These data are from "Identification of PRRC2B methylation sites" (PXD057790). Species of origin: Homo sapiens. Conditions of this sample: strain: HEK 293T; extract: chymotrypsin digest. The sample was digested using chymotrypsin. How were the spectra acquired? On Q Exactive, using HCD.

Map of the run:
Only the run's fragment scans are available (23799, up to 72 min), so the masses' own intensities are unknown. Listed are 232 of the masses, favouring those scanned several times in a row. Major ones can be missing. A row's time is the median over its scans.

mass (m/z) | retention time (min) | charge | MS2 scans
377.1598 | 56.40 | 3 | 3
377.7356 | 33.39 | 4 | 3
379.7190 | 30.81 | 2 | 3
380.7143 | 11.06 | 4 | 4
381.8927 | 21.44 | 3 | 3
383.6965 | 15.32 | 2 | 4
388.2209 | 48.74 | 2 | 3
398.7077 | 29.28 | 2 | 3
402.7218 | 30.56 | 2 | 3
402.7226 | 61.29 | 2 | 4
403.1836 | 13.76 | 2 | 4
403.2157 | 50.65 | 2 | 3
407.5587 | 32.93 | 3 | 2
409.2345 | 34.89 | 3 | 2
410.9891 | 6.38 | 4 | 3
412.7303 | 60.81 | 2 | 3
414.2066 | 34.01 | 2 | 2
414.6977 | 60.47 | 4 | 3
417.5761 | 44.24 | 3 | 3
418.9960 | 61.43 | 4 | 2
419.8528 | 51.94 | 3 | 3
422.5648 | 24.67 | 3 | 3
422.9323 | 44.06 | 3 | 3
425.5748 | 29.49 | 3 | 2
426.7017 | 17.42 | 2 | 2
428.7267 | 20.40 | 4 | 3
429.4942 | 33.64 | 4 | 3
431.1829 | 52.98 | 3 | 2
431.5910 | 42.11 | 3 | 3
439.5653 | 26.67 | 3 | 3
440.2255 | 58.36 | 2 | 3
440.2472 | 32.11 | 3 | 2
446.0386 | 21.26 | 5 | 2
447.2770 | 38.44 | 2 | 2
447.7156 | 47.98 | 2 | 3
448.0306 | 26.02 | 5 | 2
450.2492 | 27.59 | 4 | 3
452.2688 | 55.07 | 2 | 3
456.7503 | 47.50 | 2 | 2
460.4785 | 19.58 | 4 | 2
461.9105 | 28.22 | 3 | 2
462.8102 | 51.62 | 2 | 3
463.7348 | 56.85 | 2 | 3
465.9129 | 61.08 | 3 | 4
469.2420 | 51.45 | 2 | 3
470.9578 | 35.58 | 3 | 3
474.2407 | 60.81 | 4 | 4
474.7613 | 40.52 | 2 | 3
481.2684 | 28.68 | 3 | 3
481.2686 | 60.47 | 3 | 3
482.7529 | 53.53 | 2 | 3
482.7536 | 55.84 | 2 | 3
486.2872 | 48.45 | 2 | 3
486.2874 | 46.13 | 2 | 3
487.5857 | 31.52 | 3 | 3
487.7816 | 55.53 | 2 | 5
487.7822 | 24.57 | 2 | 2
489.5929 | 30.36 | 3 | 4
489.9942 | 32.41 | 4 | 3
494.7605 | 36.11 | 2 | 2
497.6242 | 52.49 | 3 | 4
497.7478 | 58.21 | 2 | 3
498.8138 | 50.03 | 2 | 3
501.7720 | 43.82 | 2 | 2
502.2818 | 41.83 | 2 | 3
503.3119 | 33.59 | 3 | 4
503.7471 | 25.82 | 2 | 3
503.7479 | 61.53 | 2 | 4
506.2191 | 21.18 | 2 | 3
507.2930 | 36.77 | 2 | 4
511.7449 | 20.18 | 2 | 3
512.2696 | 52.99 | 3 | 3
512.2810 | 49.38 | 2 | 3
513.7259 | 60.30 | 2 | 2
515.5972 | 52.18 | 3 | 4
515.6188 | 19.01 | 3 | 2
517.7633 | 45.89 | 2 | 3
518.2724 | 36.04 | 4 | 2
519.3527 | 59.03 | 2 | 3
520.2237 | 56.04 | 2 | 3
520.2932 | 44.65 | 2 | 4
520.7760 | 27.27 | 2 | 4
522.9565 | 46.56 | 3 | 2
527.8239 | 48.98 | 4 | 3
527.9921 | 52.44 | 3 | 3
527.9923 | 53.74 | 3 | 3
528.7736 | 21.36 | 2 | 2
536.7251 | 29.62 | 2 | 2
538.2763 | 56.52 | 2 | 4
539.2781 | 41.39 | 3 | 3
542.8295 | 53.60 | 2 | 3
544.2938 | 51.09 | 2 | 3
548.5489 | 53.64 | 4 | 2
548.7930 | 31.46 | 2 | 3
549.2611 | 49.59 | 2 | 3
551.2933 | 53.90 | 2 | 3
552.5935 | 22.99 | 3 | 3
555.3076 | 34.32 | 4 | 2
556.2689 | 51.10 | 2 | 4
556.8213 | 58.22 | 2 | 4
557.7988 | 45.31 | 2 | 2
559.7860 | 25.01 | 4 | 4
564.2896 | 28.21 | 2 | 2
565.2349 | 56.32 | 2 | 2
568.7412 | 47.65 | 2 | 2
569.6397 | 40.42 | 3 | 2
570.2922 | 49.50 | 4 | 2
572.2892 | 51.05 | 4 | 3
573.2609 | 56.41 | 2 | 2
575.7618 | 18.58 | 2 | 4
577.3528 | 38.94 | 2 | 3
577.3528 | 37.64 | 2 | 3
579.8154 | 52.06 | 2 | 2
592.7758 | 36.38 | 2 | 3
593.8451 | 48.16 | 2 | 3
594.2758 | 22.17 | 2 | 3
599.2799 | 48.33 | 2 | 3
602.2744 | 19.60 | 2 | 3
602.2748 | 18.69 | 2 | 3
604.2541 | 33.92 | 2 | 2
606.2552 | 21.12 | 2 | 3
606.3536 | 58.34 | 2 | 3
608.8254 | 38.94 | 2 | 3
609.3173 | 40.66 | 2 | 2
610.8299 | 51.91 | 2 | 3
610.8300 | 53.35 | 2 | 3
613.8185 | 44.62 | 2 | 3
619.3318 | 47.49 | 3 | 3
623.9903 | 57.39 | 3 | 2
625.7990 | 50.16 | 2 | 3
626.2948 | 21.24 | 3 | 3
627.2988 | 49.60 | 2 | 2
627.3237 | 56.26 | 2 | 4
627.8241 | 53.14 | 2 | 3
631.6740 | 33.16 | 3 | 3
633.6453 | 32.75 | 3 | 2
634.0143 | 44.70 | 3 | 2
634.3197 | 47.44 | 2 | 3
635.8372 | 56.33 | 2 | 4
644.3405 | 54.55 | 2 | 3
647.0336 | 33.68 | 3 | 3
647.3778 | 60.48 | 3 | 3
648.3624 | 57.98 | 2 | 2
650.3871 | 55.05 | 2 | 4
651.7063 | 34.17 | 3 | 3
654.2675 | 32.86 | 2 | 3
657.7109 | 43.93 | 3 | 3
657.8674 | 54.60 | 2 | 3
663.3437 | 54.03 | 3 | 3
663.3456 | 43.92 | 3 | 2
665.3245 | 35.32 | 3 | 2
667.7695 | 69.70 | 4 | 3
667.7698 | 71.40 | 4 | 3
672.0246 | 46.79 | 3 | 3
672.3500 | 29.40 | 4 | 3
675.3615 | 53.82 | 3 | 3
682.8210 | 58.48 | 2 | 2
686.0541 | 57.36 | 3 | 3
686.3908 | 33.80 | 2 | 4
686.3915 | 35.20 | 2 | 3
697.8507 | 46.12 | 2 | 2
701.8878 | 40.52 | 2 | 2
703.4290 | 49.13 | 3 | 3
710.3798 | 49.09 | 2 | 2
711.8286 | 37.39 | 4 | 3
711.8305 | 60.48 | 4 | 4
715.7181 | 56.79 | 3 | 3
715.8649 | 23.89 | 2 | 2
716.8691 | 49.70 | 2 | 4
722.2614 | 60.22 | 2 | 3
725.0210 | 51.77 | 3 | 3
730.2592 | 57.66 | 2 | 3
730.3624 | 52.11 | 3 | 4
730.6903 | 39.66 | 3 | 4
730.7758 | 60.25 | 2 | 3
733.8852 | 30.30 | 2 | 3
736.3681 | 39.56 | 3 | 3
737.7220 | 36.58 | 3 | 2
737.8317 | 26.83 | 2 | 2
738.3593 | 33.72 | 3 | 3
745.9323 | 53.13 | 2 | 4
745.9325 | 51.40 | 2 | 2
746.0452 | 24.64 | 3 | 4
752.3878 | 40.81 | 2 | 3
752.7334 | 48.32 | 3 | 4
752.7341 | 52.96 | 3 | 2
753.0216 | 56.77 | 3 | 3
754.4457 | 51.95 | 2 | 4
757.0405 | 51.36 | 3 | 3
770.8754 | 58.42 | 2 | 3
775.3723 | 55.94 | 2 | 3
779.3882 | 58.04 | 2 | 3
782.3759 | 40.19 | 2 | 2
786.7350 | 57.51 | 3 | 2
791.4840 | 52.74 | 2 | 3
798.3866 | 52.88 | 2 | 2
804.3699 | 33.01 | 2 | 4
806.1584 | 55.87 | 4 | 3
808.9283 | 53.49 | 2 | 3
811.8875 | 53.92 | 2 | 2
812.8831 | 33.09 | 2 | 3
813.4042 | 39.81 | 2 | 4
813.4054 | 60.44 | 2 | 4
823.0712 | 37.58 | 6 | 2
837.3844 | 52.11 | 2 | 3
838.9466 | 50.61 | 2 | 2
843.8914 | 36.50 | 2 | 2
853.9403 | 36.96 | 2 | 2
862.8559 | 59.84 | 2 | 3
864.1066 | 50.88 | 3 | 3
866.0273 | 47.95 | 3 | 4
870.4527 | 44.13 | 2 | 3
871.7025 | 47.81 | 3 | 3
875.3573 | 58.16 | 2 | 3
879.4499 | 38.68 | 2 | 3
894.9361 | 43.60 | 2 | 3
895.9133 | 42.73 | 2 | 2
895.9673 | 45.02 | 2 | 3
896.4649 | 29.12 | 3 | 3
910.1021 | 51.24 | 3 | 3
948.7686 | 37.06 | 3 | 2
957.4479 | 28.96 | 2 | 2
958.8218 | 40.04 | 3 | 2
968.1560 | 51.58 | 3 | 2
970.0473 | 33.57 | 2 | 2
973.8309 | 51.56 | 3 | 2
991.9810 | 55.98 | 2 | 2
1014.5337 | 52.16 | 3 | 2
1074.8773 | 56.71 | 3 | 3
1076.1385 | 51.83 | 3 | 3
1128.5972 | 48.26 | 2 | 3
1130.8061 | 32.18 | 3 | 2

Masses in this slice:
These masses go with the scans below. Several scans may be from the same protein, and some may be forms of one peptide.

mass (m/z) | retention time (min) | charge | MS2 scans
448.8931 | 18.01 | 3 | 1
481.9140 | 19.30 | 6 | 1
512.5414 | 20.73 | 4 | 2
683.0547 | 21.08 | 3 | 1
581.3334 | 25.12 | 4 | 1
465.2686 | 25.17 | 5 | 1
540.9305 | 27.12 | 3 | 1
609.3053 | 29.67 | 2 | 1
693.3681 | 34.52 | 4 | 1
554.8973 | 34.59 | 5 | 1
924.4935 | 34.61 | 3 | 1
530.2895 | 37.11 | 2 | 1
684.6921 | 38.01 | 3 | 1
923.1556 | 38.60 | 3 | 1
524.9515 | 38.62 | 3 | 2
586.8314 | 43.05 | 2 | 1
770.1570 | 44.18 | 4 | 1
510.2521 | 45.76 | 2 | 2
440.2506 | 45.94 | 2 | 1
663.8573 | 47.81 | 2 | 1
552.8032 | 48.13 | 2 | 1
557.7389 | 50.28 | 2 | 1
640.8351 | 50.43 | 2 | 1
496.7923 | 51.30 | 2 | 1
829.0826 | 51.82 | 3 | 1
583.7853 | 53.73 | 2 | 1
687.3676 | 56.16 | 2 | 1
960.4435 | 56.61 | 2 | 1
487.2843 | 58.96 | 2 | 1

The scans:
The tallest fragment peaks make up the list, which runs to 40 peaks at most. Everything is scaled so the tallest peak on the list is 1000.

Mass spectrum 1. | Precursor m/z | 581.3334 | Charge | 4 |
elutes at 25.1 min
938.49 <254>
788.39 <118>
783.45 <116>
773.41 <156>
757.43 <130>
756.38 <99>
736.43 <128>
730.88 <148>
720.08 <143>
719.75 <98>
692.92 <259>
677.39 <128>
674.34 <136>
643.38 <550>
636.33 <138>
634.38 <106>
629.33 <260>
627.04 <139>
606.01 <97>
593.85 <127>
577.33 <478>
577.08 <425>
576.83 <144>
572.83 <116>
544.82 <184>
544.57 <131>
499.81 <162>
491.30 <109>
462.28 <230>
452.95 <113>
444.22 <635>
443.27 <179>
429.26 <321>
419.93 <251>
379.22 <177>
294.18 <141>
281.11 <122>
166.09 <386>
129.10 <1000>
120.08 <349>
First choice: RATDGKKKISTVVSSKEVNKF (prob. 0.99)
Peak assignments: {"120.08": "immonium F", "166.09": "y1", "294.18": "y2", "379.22": "b7++", "429.26": "b12+++", "443.27": "b8++", "444.22": "b4", "462.28": "b13+++", "491.30": "b14+++", "499.81": "b9++", "576.83": "precursor-H2O++++", "577.08": "precursor-NH3++++", "577.33": "precursor-NH3++++ iso1", "593.85": "b11++", "606.01": "b17+++", "627.04": "y17+++", "629.33": "b6", "634.38": "b12-H2O++", "636.33": "y5", "643.38": "b12++", "692.92": "b13++", "719.75": "b20+++", "720.08": "b20+++ iso1", "736.43": "b14++", "757.43": "b7", "783.45": "y14++", "938.49": "y8"}

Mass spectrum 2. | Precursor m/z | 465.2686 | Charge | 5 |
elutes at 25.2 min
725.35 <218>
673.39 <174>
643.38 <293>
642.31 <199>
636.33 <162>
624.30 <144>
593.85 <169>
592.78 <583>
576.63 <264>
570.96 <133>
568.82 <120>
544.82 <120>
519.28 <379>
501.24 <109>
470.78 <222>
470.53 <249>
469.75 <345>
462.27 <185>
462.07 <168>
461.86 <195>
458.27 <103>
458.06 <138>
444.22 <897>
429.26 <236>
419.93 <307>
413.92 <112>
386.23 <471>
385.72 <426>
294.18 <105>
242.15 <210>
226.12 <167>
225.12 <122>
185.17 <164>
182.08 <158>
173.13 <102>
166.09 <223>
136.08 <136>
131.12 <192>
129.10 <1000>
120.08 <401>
The same neutral mass as scan 1, at another charge and at about the same time. Recurring here: scan 1's b4, b11++, b12++, b12+++, y1, y2 and y5.
First choice: RATDGKKKISTVVSSKEVNKF (prob. 0.90)
Peak assignments: {"120.08": "immonium F", "166.09": "y1", "294.18": "y2", "429.26": "b12+++", "444.22": "b4", "461.86": "precursor-NH3^5", "469.75": "y8++", "501.24": "b5", "519.28": "y9++", "568.82": "y10++", "593.85": "b11++", "636.33": "y5", "643.38": "b12++"}

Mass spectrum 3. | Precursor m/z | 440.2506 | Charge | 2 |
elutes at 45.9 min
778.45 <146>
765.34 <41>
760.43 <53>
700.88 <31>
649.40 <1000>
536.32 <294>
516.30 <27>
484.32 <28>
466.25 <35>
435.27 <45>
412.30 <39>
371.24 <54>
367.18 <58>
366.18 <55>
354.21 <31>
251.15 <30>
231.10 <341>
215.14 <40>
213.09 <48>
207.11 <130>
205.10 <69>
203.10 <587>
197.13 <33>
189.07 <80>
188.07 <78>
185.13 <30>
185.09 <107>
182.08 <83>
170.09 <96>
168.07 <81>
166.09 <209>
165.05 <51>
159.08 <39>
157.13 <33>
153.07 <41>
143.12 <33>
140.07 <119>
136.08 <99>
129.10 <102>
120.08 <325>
First choice: TELTRLF (prob. 0.98)
Peak assignments: {"120.08": "immonium F", "166.09": "y1", "197.13": "internal-LT-H2O", "203.10": "a2", "213.09": "b2-H2O", "215.14": "internal-LT", "231.10": "b2", "371.24": "internal-LTR", "435.27": "y3", "484.32": "internal-LTRL", "536.32": "y4", "649.40": "y5", "760.43": "y6-H2O", "778.45": "y6"}

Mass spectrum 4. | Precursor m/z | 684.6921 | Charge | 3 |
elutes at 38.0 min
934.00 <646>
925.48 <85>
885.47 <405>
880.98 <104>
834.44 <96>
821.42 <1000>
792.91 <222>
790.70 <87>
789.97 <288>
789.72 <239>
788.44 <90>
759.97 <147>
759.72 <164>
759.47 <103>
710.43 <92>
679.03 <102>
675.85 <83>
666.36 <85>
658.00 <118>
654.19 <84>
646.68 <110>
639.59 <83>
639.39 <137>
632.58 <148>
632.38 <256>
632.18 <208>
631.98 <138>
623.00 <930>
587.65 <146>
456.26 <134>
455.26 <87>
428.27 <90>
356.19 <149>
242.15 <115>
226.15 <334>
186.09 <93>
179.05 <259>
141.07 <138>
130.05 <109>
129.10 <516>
First choice: unidentified

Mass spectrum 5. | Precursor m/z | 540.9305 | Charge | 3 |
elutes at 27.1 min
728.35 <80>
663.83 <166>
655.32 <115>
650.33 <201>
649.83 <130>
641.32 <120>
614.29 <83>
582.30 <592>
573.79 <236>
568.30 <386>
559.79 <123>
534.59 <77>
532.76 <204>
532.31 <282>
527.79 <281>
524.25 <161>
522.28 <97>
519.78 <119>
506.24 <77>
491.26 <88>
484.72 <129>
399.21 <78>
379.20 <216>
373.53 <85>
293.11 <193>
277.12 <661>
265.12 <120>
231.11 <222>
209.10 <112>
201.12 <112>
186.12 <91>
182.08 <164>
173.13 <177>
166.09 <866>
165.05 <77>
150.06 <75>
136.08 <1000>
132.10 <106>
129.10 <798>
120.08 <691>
First choice: KAQGHGAKGDNVYEF (prob. 0.90)
Peak assignments: {"120.08": "immonium F", "136.08": "immonium Y", "166.09": "y1", "186.12": "internal-KG", "265.12": "internal-YE-CO", "277.12": "y2-H2O", "293.11": "internal-YE", "522.28": "b5", "524.25": "b11-NH3++", "532.76": "b11++", "573.79": "b12-NH3++", "582.30": "b12++", "650.33": "b7", "655.32": "b13-NH3++", "663.83": "b13++", "728.35": "b14++"}

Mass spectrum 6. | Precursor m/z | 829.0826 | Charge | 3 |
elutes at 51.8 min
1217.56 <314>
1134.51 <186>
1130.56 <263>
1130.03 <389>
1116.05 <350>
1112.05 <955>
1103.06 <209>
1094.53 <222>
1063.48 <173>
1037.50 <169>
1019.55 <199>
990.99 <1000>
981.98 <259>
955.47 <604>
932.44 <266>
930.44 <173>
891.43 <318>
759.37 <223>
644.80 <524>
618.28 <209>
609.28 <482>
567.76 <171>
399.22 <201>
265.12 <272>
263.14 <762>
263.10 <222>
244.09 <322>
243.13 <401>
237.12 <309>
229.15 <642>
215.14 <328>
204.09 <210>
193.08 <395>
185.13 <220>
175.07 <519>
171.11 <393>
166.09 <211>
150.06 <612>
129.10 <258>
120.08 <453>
First choice: ELAKEIEMASEERPPAQALEIM (prob. 0.90)
Peak assignments: {"150.06": "y1", "215.14": "a2", "243.13": "b2", "263.14": "y2", "891.43": "b16++", "955.47": "b17++", "981.98": "b18-H2O++", "990.99": "b18++", "1103.06": "b20-H2O++", "1112.05": "b20++"}

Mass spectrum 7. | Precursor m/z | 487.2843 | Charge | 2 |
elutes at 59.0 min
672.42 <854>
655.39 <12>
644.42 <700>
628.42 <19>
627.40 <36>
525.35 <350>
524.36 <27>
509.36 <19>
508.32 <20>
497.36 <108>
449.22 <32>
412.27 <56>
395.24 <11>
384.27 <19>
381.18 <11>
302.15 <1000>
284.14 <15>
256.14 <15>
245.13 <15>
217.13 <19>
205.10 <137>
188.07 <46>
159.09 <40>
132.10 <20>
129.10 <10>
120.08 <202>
First choice: RGVVLFPW (prob. 0.99)
Peak assignments: {"120.08": "immonium F", "159.09": "immonium W", "205.10": "y1", "217.13": "internal-FP-CO", "245.13": "internal-FP", "284.14": "y2-H2O", "302.15": "y2", "384.27": "a4", "395.24": "b4-NH3", "412.27": "b4", "449.22": "y3", "497.36": "a5", "508.32": "b5-NH3", "525.35": "b5", "644.42": "a6", "655.39": "b6-NH3", "672.42": "b6"}

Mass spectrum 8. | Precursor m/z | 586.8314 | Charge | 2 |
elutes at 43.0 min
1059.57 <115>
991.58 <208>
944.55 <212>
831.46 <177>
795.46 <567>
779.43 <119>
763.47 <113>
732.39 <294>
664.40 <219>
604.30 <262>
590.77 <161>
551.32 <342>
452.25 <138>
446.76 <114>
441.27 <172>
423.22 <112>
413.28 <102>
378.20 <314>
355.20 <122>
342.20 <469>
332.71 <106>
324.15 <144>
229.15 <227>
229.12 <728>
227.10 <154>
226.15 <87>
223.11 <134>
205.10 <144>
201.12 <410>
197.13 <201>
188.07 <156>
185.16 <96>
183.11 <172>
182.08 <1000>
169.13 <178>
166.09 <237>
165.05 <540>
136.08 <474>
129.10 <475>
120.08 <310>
First choice: LDLVKPEPVY (prob. 0.99)
Peak assignments: {"136.08": "immonium Y", "169.13": "internal-PV-CO", "182.08": "y1", "197.13": "internal-PV", "201.12": "a2", "226.15": "internal-KP", "227.10": "internal-PE", "229.12": "b2", "324.15": "internal-PEP", "342.20": "b3", "355.20": "internal-KPE", "378.20": "y3", "413.28": "a4", "441.27": "b4", "446.76": "b8++", "452.25": "internal-KPEP", "604.30": "y5", "732.39": "y6", "795.46": "b7", "831.46": "y7", "944.55": "y8", "991.58": "b9", "1059.57": "y9"}

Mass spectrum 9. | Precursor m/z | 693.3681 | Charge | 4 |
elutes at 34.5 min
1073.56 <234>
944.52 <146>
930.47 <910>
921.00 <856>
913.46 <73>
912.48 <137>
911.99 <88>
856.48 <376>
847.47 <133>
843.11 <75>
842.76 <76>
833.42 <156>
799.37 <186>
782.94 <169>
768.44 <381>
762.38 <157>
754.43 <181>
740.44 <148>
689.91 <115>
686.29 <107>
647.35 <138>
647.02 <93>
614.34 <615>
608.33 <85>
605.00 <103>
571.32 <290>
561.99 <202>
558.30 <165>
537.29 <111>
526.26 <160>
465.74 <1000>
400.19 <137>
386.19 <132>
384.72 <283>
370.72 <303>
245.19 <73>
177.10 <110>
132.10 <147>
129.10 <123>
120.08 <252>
First choice: DGRTKPIPKKGTVEGFEPADNKC(cam)LL (prob. 0.99)
Peak assignments: {"120.08": "immonium F", "132.10": "y1", "245.19": "y2", "384.72": "b7++", "465.74": "y8++", "526.26": "internal-PADNK", "558.30": "b5", "571.32": "b16+++", "614.34": "b17+++", "647.35": "y5", "686.29": "internal-PADNKC(cam)", "689.91": "b13++", "740.44": "a7", "754.43": "b14++", "762.38": "y6", "768.44": "b7", "782.94": "b15++", "833.42": "y7", "842.76": "b23+++", "847.47": "b8-H2O", "856.48": "b16++", "911.99": "b17-H2O++", "912.48": "b17-NH3++", "921.00": "b17++", "930.47": "y8"}

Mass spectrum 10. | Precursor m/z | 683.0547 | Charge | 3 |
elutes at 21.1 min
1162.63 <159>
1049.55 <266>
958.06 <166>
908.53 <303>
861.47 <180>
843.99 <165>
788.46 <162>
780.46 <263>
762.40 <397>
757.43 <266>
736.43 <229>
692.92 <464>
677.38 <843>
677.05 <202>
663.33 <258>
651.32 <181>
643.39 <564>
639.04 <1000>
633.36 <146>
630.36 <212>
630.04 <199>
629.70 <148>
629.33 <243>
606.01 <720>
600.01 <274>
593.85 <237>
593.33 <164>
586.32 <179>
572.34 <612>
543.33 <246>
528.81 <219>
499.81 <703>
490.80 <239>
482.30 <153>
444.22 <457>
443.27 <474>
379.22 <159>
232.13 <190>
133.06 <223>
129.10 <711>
Relative to scan 1, this peptide measures about 275.16 Da lighter. The peaks in common include scan 1's b7, b7++, b8++, b9++, b11++, b12++, b13++ and b14++. Moved by the same mass: that scan's y8 to 663.33 (y6 here).
First choice: RATDGKKKISTVVSSKEVN (prob. 0.99)
Peak assignments: {"133.06": "y1", "232.13": "y2", "379.22": "b7++", "443.27": "b8++", "444.22": "b4", "490.80": "b9-H2O++", "499.81": "b9++", "543.33": "b10++", "593.85": "b11++", "629.33": "b6", "643.39": "b12++", "663.33": "y6", "677.05": "precursor-H2O+++", "677.38": "precursor-NH3+++", "692.92": "b13++", "736.43": "b14++", "757.43": "b7", "762.40": "y7", "843.99": "b16++", "861.47": "y8", "908.53": "b17++", "958.06": "b18++", "1049.55": "y10", "1162.63": "y11"}

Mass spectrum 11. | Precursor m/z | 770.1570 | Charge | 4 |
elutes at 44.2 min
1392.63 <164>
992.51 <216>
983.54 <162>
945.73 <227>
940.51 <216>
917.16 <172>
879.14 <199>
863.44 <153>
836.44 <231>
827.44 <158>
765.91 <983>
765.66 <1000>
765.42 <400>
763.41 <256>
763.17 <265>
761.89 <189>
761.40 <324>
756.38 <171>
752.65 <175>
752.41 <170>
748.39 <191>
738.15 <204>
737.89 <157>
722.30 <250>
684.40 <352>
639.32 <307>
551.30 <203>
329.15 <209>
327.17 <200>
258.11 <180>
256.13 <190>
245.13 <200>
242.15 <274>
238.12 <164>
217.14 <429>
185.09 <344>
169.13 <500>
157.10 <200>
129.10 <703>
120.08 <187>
First choice: unknown

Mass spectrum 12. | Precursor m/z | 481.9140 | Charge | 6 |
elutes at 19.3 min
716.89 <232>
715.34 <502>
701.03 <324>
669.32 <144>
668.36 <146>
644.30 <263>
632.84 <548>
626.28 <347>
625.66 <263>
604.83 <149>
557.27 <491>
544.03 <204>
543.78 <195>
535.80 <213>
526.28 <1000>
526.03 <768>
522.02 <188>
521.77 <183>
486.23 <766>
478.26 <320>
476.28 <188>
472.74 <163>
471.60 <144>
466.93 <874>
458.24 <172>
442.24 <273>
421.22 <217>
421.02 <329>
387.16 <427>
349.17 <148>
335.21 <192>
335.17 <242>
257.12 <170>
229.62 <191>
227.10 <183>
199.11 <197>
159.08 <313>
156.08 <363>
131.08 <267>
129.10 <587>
First choice: DRDVASAAPEKAENPAGHGSKEVKGKTH (prob. 0.99)
Peak assignments: {"131.08": "internal-AS-CO", "156.08": "y1", "159.08": "internal-AS", "199.11": "internal-PE-CO", "227.10": "internal-PE", "257.12": "y2", "335.21": "y6++", "349.17": "b7-H2O++", "387.16": "b3", "442.24": "y4", "458.24": "a4", "478.26": "y14+++", "486.23": "b4", "535.80": "y10++", "557.27": "b5", "625.66": "y18+++", "626.28": "b6-H2O", "632.84": "y12++", "644.30": "b6", "668.36": "y13++", "669.32": "internal-PEKAEN", "701.03": "y20+++", "715.34": "b7", "716.89": "y14++"}

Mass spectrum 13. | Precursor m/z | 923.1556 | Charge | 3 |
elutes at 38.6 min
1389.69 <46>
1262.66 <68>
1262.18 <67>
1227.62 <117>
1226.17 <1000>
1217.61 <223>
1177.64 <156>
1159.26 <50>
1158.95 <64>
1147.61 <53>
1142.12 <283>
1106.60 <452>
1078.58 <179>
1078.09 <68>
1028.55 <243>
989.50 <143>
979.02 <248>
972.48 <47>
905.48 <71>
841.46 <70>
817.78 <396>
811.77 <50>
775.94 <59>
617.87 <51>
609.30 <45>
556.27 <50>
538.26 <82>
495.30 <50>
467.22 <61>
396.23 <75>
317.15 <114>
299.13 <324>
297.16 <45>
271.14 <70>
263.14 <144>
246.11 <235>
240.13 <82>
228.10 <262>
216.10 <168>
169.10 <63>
First choice: SGTAPAAGVVPSRVKATPMPSRPSTTPF (prob. 0.90)
Peak assignments: {"169.10": "internal-AP", "228.10": "b3-H2O", "240.13": "internal-APA", "246.11": "b3", "263.14": "y2", "297.16": "internal-PAAG", "299.13": "b4-H2O", "317.15": "b4", "396.23": "internal-PAAGV", "467.22": "b6-H2O", "538.26": "b7-H2O", "556.27": "b7", "609.30": "y11++", "775.94": "b17++", "841.46": "y25+++", "972.48": "y9-NH3", "979.02": "y18++", "989.50": "y9", "1028.55": "y19++", "1078.09": "y20++", "1106.60": "y21++", "1142.12": "y22++", "1177.64": "y23++", "1217.61": "y11", "1226.17": "y24++", "1389.69": "y13"}

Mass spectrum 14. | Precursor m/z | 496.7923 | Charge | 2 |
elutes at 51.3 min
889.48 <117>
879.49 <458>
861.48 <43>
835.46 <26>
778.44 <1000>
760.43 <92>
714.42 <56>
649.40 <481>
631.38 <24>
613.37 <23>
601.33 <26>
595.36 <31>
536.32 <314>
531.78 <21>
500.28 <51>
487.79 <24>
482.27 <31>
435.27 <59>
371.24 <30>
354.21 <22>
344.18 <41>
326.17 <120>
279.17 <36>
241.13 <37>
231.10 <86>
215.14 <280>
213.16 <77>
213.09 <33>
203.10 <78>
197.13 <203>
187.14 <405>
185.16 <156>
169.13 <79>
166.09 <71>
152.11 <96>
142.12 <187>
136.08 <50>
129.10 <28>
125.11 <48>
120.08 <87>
Compared with scan 3, the neutral mass is about 113.08 Da heavier. Recurring here: that scan's y1, y3, y4, y5 and y6. Moved by the same mass: that scan's b2 to 344.18 (b3 here).
First choice: LTELTRLF (prob. 0.99)
Peak assignments: {"120.08": "immonium F", "166.09": "y1", "187.14": "a2", "197.13": "b2-H2O", "203.10": "internal-TE-CO", "213.09": "internal-TE-H2O", "215.14": "b2", "231.10": "internal-TE", "279.17": "y2", "326.17": "b3-H2O", "344.18": "b3", "371.24": "internal-LTR", "435.27": "y3", "487.79": "precursor-H2O++", "500.28": "internal-ELTR", "536.32": "y4", "649.40": "y5", "714.42": "b6", "760.43": "y6-H2O", "778.44": "y6", "861.48": "y7-H2O", "879.49": "y7"}

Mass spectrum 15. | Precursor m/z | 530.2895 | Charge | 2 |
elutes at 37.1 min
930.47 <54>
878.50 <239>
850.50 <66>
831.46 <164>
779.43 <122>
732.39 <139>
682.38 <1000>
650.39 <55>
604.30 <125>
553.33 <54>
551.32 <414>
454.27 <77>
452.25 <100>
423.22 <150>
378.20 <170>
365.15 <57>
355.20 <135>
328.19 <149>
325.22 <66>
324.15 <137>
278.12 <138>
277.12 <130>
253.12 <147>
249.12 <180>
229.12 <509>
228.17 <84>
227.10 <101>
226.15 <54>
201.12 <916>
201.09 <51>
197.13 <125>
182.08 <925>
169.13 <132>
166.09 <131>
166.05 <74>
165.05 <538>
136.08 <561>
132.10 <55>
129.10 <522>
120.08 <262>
Against scan 8, the neutral mass is about 113.08 Da lighter. The peaks in common include that scan's y1, y3, y5, y6 and y7. Moved by the same mass: scan 8's b3 to 229.12 (b2 here), b4 to 328.19 (b3 here), b7 to 682.38 (b6 here), b9 to 878.50 (b8 here).
First choice: DLVKPEPVY (prob. 0.99)
Peak assignments: {"136.08": "immonium Y", "169.13": "internal-PV-CO", "182.08": "y1", "197.13": "internal-PV", "201.12": "a2", "226.15": "internal-KP", "227.10": "internal-PE", "228.17": "internal-VK", "229.12": "b2", "324.15": "internal-PEP", "325.22": "internal-VKP", "328.19": "b3", "355.20": "internal-KPE", "378.20": "y3", "423.22": "internal-PEPV", "452.25": "internal-KPEP", "454.27": "internal-VKPE", "553.33": "b5", "604.30": "y5", "682.38": "b6", "732.39": "y6", "779.43": "b7", "831.46": "y7", "850.50": "a8", "878.50": "b8"}

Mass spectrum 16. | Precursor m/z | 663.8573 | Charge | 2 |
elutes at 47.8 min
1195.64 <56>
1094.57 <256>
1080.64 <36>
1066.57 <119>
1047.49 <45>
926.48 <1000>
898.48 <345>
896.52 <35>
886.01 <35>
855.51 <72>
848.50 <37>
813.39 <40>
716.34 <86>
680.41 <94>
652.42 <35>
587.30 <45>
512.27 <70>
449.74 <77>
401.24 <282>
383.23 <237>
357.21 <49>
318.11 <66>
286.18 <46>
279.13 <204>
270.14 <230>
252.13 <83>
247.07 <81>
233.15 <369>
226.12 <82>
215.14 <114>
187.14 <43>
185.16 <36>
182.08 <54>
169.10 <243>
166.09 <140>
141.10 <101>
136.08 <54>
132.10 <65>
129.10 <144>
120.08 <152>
First choice: MDALREPLPATL (prob. 0.99)
Peak assignments: {"132.10": "y1", "141.10": "internal-PA-CO", "169.10": "internal-PA", "215.14": "y2-H2O", "233.15": "y2", "247.07": "b2", "252.13": "internal-PAT-H2O", "270.14": "internal-PAT", "286.18": "y3-H2O", "318.11": "b3", "383.23": "y4-H2O", "401.24": "y4", "512.27": "b9++", "587.30": "b5", "716.34": "b6", "813.39": "b7", "896.52": "y8", "898.48": "a8", "926.48": "b8", "1066.57": "a10", "1080.64": "y10", "1094.57": "b10"}

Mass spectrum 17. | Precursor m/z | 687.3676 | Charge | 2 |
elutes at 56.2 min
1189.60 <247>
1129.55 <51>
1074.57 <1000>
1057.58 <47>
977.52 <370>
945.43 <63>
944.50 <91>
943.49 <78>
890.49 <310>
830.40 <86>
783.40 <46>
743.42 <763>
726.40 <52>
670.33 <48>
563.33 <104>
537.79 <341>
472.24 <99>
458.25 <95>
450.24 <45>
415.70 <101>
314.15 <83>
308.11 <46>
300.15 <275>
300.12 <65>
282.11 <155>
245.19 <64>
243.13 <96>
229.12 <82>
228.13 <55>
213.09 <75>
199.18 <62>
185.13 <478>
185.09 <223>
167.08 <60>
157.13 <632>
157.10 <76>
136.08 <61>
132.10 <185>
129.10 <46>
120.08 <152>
First choice: ALDPSFPRMNLL (prob. 0.99)
Peak assignments: {"120.08": "immonium F", "132.10": "y1", "157.10": "internal-PS-CO", "157.13": "a2", "167.08": "internal-PS-H2O", "185.09": "internal-PS", "185.13": "b2", "213.09": "internal-DP", "228.13": "internal-NL", "229.12": "internal-LD", "245.19": "y2", "282.11": "internal-DPS-H2O", "300.12": "internal-DPS", "300.15": "b3", "537.79": "y9++", "726.40": "y6-NH3", "743.42": "y6", "890.49": "y7", "977.52": "y8", "1074.57": "y9", "1129.55": "b10", "1189.60": "y10"}

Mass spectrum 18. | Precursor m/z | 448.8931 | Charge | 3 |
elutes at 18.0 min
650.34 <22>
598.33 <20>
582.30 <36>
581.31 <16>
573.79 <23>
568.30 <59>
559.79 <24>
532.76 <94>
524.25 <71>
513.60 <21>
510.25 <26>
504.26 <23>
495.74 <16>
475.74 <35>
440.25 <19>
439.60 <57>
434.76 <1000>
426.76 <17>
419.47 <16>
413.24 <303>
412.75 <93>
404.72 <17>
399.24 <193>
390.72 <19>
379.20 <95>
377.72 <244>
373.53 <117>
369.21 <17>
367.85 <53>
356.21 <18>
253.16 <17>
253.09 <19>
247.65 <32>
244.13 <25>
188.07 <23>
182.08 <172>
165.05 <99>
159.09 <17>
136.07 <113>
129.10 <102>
Against scan 5, this peptide measures about 276.11 Da lighter. Recurring here: that scan's b7, b11++ and b12++.
First choice: KAQGHGAKGDNVY (prob. 0.90)
Peak assignments: {"136.07": "immonium Y", "182.08": "y1", "475.74": "b10++", "524.25": "b11-NH3++", "532.76": "b11++", "573.79": "b12-NH3++", "582.30": "b12++", "650.34": "b7"}

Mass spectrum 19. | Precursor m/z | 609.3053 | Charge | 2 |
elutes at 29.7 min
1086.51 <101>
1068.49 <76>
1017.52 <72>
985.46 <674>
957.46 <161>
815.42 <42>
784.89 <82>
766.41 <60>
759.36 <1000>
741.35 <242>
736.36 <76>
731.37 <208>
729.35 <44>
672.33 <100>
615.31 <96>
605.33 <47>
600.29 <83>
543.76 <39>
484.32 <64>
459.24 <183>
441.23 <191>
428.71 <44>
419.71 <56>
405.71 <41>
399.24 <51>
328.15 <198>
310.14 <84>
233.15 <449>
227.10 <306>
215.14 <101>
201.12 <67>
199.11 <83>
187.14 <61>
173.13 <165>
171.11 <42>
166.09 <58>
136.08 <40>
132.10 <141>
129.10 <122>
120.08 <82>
First choice: RLESEGSPETL (prob. 0.99)
Peak assignments: {"132.10": "y1", "199.11": "internal-PE-CO", "215.14": "y2-H2O", "227.10": "internal-PE", "233.15": "y2", "310.14": "internal-PET-H2O", "328.15": "internal-PET", "399.24": "b3", "419.71": "b8-H2O++", "428.71": "b8++", "441.23": "y4-H2O", "459.24": "y4", "543.76": "b10++", "600.29": "precursor-H2O++", "615.31": "b5", "672.33": "b6", "731.37": "a7", "741.35": "b7-H2O", "759.36": "b7", "957.46": "a9", "985.46": "b9", "1068.49": "b10-H2O", "1086.51": "b10"}

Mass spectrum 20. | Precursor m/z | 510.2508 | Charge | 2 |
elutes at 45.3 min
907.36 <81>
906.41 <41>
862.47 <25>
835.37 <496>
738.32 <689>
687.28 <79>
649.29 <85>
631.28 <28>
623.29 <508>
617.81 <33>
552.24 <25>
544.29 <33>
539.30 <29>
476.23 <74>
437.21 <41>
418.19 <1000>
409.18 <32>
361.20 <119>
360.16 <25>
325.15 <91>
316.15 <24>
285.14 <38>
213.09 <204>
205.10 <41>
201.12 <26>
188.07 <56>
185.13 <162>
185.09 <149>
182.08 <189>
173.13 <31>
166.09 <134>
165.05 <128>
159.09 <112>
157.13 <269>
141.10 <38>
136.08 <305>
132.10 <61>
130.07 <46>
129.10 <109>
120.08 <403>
First choice: LAPDFDRW (prob. 0.99)
Peak assignments: {"120.08": "immonium F", "157.13": "a2", "159.09": "immonium W", "185.09": "internal-PD-CO", "185.13": "b2", "205.10": "y1", "213.09": "internal-PD", "360.16": "internal-PDF", "361.20": "y2", "409.18": "y6-H2O++", "418.19": "y6++", "476.23": "y3", "623.29": "y4", "631.28": "internal-PDFDR", "738.32": "y5", "835.37": "y6", "906.41": "y7"}

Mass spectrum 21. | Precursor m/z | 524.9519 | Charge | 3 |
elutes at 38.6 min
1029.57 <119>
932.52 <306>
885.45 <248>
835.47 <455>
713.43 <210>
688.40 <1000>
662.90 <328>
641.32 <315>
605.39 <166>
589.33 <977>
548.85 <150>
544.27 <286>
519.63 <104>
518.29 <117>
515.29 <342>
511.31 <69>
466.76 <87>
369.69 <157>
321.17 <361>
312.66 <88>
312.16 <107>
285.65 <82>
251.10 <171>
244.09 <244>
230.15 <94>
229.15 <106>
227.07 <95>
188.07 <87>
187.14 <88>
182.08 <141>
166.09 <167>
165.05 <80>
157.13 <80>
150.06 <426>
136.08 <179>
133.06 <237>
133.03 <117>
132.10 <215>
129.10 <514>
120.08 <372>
First choice: DQTKAPPFVARETL (prob. 0.99)
Peak assignments: {"120.08": "immonium F", "132.10": "y1", "227.07": "b2-NH3", "230.15": "internal-TK", "244.09": "b2", "312.16": "b6-H2O++", "312.66": "b6-NH3++", "321.17": "b6++", "369.69": "b7++", "466.76": "y8++", "515.29": "y9++", "518.29": "y4", "544.27": "b5", "589.33": "y5", "641.32": "b6", "688.40": "y6", "835.47": "y7", "885.45": "b8", "932.52": "y8", "1029.57": "y9"}

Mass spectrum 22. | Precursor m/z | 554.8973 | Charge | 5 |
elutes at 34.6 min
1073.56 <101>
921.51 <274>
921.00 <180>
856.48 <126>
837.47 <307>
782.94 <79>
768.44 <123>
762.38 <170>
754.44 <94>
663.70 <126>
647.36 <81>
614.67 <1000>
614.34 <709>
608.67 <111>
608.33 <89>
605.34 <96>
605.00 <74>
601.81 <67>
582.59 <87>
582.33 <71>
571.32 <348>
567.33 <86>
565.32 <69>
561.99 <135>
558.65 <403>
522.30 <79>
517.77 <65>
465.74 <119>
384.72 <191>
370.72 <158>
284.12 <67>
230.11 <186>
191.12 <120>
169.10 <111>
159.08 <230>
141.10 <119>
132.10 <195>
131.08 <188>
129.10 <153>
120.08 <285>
Same neutral mass as scan 9, at another charge and at about the same time. Shared peaks include scan 9's b16++, b16+++, b17++, b17+++, y1, y5, y6 and y8++.
First choice: DGRTKPIPKKGTVEGFEPADNKC(cam)LL (prob. 0.90)
Peak assignments: {"120.08": "immonium F", "132.10": "y1", "284.12": "internal-PAD", "384.72": "b7++", "465.74": "y8++", "522.30": "b15+++", "571.32": "b16+++", "614.34": "b17+++", "614.67": "b17+++ iso1", "647.36": "y5", "754.44": "b14++", "762.38": "y6", "768.44": "b7", "782.94": "b15++", "856.48": "b16++", "921.00": "b17++", "921.51": "b17++ iso1"}

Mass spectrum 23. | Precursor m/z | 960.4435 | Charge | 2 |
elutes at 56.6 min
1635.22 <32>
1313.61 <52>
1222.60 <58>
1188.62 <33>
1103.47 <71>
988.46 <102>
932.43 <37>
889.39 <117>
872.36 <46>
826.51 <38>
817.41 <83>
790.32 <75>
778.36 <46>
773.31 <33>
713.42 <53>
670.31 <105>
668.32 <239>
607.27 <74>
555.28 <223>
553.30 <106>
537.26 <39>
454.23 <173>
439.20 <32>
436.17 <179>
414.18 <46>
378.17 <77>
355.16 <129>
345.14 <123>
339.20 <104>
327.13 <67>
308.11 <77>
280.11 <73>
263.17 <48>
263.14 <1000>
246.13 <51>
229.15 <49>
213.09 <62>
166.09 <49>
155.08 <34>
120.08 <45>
First choice: C(cam)FQPEQVVDPIQTDPF (prob. 0.99)
Peak assignments: {"120.08": "immonium F", "166.09": "y1", "213.09": "internal-DP", "263.14": "y2", "280.11": "a2", "308.11": "b2", "327.13": "internal-QTD-H2O", "339.20": "internal-PIQ", "345.14": "internal-QTD", "355.16": "internal-QPE", "378.17": "y3", "436.17": "b3", "454.23": "internal-PEQV", "553.30": "internal-PEQVV", "555.28": "internal-PIQTD", "607.27": "y5", "668.32": "internal-PEQVVD", "790.32": "b6", "817.41": "y7", "872.36": "b7-NH3", "889.39": "b7", "932.43": "y8", "988.46": "b8", "1103.47": "b9", "1313.61": "b11"}

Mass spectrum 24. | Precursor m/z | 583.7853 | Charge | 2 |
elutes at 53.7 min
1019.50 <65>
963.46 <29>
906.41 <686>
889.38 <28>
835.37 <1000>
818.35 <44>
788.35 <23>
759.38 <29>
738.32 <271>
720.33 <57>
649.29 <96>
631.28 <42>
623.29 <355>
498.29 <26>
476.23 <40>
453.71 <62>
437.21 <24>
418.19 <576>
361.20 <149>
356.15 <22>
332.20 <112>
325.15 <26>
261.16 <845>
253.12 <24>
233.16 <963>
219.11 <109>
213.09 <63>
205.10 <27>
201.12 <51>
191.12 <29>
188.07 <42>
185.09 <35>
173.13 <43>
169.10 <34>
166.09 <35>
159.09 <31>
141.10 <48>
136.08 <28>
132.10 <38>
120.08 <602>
Relative to scan 20, the neutral mass is about 147.07 Da heavier. Recurring here: scan 20's y1, y2, y3, y4, y5, y6, y6++ and y7. Shifted by that mass: scan 20's b2 to 332.20 (b3 here).
First choice: FLAPDFDRW (prob. 0.99)
Peak assignments: {"120.08": "immonium F", "141.10": "internal-AP-CO", "159.09": "immonium W", "169.10": "internal-AP", "185.09": "internal-PD-CO", "205.10": "y1", "213.09": "internal-PD", "233.16": "a2", "261.16": "b2", "332.20": "b3", "361.20": "y2", "418.19": "y6++", "453.71": "y7++", "476.23": "y3", "623.29": "y4", "631.28": "internal-PDFDR", "738.32": "y5", "818.35": "y6-NH3", "835.37": "y6", "889.38": "y7-NH3", "906.41": "y7", "1019.50": "y8"}

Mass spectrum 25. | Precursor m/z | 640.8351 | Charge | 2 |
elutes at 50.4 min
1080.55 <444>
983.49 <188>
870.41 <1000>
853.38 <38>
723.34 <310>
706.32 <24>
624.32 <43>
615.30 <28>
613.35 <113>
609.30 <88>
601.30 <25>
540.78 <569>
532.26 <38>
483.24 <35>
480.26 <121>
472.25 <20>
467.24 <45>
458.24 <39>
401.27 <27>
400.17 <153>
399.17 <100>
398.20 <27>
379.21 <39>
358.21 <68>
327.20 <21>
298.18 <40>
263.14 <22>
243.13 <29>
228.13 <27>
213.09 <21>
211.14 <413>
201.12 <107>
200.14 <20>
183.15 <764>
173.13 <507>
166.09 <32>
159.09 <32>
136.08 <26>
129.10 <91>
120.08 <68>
First choice: SIPIFNETGRF (prob. 0.99)
Peak assignments: {"120.08": "immonium F", "166.09": "y1", "173.13": "a2", "183.15": "internal-IP-CO", "201.12": "b2", "211.14": "internal-IP", "298.18": "b3", "358.21": "internal-PIF", "379.21": "y3", "472.25": "internal-PIFN", "480.26": "y4", "483.24": "y8-H2O++", "532.26": "y9-NH3++", "540.78": "y9++", "601.30": "internal-PIFNE", "609.30": "y5", "706.32": "y6-NH3", "723.34": "y6", "853.38": "y7-NH3", "870.41": "y7", "983.49": "y8", "1080.55": "y9"}

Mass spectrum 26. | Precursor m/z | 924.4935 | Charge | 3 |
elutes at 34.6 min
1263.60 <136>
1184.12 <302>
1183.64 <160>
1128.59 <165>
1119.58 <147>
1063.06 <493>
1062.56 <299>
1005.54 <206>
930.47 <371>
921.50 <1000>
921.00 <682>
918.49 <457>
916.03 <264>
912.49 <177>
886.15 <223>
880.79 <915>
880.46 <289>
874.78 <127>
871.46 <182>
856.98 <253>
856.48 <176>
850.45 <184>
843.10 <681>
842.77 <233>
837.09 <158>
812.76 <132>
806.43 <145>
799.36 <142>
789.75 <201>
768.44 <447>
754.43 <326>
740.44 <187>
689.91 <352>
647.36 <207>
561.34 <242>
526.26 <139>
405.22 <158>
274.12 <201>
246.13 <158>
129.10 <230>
First choice: DGRTKPIPKKGTVEGFEPADNKC(cam)LL at M+1 (prob. 0.90)
Peak assignments: {"405.22": "y3", "526.26": "internal-PADNK", "561.34": "b10++", "647.36": "y5", "689.91": "b13++", "740.44": "a7", "754.43": "b14++", "768.44": "b7", "856.48": "b16++", "856.98": "b16++ iso1", "912.49": "b17-NH3++", "918.49": "precursor-NH3+++", "921.00": "b17++", "921.50": "b17++ iso1", "930.47": "y8", "1062.56": "b20++", "1063.06": "b20++ iso1", "1119.58": "b21++", "1183.64": "b22++", "1263.60": "y11"}

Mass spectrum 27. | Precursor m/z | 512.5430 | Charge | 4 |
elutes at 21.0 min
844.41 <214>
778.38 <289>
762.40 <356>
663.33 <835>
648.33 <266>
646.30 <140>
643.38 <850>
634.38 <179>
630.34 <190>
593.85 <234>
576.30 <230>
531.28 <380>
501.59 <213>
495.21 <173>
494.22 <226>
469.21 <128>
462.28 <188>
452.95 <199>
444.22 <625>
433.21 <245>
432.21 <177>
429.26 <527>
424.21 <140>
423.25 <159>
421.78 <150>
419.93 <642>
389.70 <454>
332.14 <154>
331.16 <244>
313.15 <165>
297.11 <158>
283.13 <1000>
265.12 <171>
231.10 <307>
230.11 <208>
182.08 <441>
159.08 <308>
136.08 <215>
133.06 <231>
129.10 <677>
The same neutral mass as scan 10, at another charge and at about the same time. Shared peaks include that scan's b4, b11++, b12++, y1, y6 and y7.
First choice: RATDGKKKISTVVSSKEVN (prob. 0.90)
Peak assignments: {"133.06": "y1", "429.26": "b12+++", "432.21": "internal-SSKE", "444.22": "b4", "462.28": "b13+++", "576.30": "y5", "593.85": "b11++", "634.38": "b12-H2O++", "643.38": "b12++", "646.30": "y6-NH3", "663.33": "y6", "762.40": "y7"}

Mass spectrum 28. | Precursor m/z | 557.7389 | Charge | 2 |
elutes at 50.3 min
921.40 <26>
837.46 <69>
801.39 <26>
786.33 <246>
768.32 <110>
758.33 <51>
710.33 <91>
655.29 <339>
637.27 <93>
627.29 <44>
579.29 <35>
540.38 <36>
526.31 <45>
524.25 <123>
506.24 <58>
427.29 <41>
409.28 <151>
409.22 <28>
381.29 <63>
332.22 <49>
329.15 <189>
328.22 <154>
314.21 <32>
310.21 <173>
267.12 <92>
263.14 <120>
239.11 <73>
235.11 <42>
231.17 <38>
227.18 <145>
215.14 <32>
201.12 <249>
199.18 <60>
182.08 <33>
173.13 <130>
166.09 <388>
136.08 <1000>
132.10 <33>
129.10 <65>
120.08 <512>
First choice: HTVADMMYF (prob. 0.99)
Peak assignments: {"120.08": "immonium F", "136.08": "immonium Y", "166.09": "y1", "173.13": "internal-TV-CO", "201.12": "internal-TV", "239.11": "b2", "329.15": "y2", "409.22": "b4", "506.24": "b5-H2O", "524.25": "b5", "627.29": "a6", "637.27": "b6-H2O", "655.29": "b6", "758.33": "a7", "768.32": "b7-H2O", "786.33": "b7"}

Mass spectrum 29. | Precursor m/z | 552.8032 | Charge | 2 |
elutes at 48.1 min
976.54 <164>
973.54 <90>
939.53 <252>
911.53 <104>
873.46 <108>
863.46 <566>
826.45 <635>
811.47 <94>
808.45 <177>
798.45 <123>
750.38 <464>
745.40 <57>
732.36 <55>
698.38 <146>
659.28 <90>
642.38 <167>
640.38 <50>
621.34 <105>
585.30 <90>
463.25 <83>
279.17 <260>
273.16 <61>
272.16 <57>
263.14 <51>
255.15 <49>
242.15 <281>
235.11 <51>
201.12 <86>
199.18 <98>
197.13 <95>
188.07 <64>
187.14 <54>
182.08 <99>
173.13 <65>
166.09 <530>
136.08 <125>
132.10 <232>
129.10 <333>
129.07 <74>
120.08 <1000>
First choice: GALLERGELF (prob. 0.90)
Peak assignments: {"120.08": "immonium F", "129.07": "b2", "166.09": "y1", "242.15": "b3", "279.17": "y2", "621.34": "y5", "640.38": "b6", "732.36": "y6-H2O", "750.38": "y6", "798.45": "a8", "826.45": "b8", "863.46": "y7", "911.53": "a9", "939.53": "b9", "976.54": "y8"}

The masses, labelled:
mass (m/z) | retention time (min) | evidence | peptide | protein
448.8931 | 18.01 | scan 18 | KAQGHGAKGDNVY | HACD3
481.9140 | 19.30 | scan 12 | DRDVASAAPEKAENPAGHGSKEVKGKTH | POLDIP2
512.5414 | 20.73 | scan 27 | RATDGKKKISTVVSSKEVN | SRP14
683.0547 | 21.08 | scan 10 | RATDGKKKISTVVSSKEVN | SRP14
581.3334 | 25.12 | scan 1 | RATDGKKKISTVVSSKEVNKF | SRP14
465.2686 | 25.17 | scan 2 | RATDGKKKISTVVSSKEVNKF | SRP14
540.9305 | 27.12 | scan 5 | KAQGHGAKGDNVYEF | HACD3
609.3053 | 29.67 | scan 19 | RLESEGSPETL | HACD3
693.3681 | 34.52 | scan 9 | DGRTKPIPKKGTVEGFEPADNKC(cam)LL | SRP14
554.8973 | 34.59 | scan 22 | DGRTKPIPKKGTVEGFEPADNKC(cam)LL | SRP14
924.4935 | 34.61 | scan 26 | DGRTKPIPKKGTVEGFEPADNKC(cam)LL at M+1 | SRP14
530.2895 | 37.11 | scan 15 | DLVKPEPVY | HACD3
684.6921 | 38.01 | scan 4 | unknown | -
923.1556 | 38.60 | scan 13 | SGTAPAAGVVPSRVKATPMPSRPSTTPF | MAP4
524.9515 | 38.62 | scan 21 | DQTKAPPFVARETL | POLDIP2
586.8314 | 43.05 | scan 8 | LDLVKPEPVY | HACD3
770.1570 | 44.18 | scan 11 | unknown | -
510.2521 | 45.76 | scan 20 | LAPDFDRW | HACD3
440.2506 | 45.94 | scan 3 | TELTRLF | SRP14
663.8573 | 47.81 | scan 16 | MDALREPLPATL | NSUN2
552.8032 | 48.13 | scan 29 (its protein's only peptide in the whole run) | GALLERGELF | NOC4L (rests on one peptide)
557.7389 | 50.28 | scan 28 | HTVADMMYF | HACD3
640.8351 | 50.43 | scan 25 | SIPIFNETGRF | HACD3
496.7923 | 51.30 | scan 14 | LTELTRLF | SRP14
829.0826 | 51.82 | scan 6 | ELAKEIEMASEERPPAQALEIM | MAP4
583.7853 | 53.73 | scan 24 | FLAPDFDRW | HACD3
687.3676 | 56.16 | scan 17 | ALDPSFPRMNLL | NSUN2
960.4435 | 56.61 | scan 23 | C(cam)FQPEQVVDPIQTDPF | MAP4
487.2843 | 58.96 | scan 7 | RGVVLFPW | POLDIP2

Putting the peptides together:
- Scans 1, 2, 3, 9, 10, 14, 22, 26 and 27: 5 peptides of Signal recognition particle 14 kDa protein (SRP14, P37108). These scans cover residues 10-17 and 34-79 of its 136 residues.
- Scans 5, 8, 15, 18, 19, 20, 24, 25 and 28: 9 peptides of Very-long-chain (3R)-3-hydroxyacyl-CoA dehydratase 3 (HACD3, Q9P035). These scans cover residues 43-57, 62-71, 102-110, 132-142, 185-193 and 300-310 of its 362 residues.
- Scans 6, 13 and 23: 3 peptides of Microtubule-associated protein 4 (MAP4, P27816). These scans cover residues 126-141, 221-242 and 876-903 of its 1152 residues.
- Scans 7, 12 and 21: 3 peptides of Polymerase delta-interacting protein 2 (POLDIP2, Q9Y2S7). These scans cover residues 91-98, 104-131 and 204-217 of its 368 residues.
- Scans 16 and 17: 2 peptides of RNA cytosine C(5)-methyltransferase NSUN2 (NSUN2, Q08J23). These scans cover residues 67-78 and 538-549 of its 767 residues.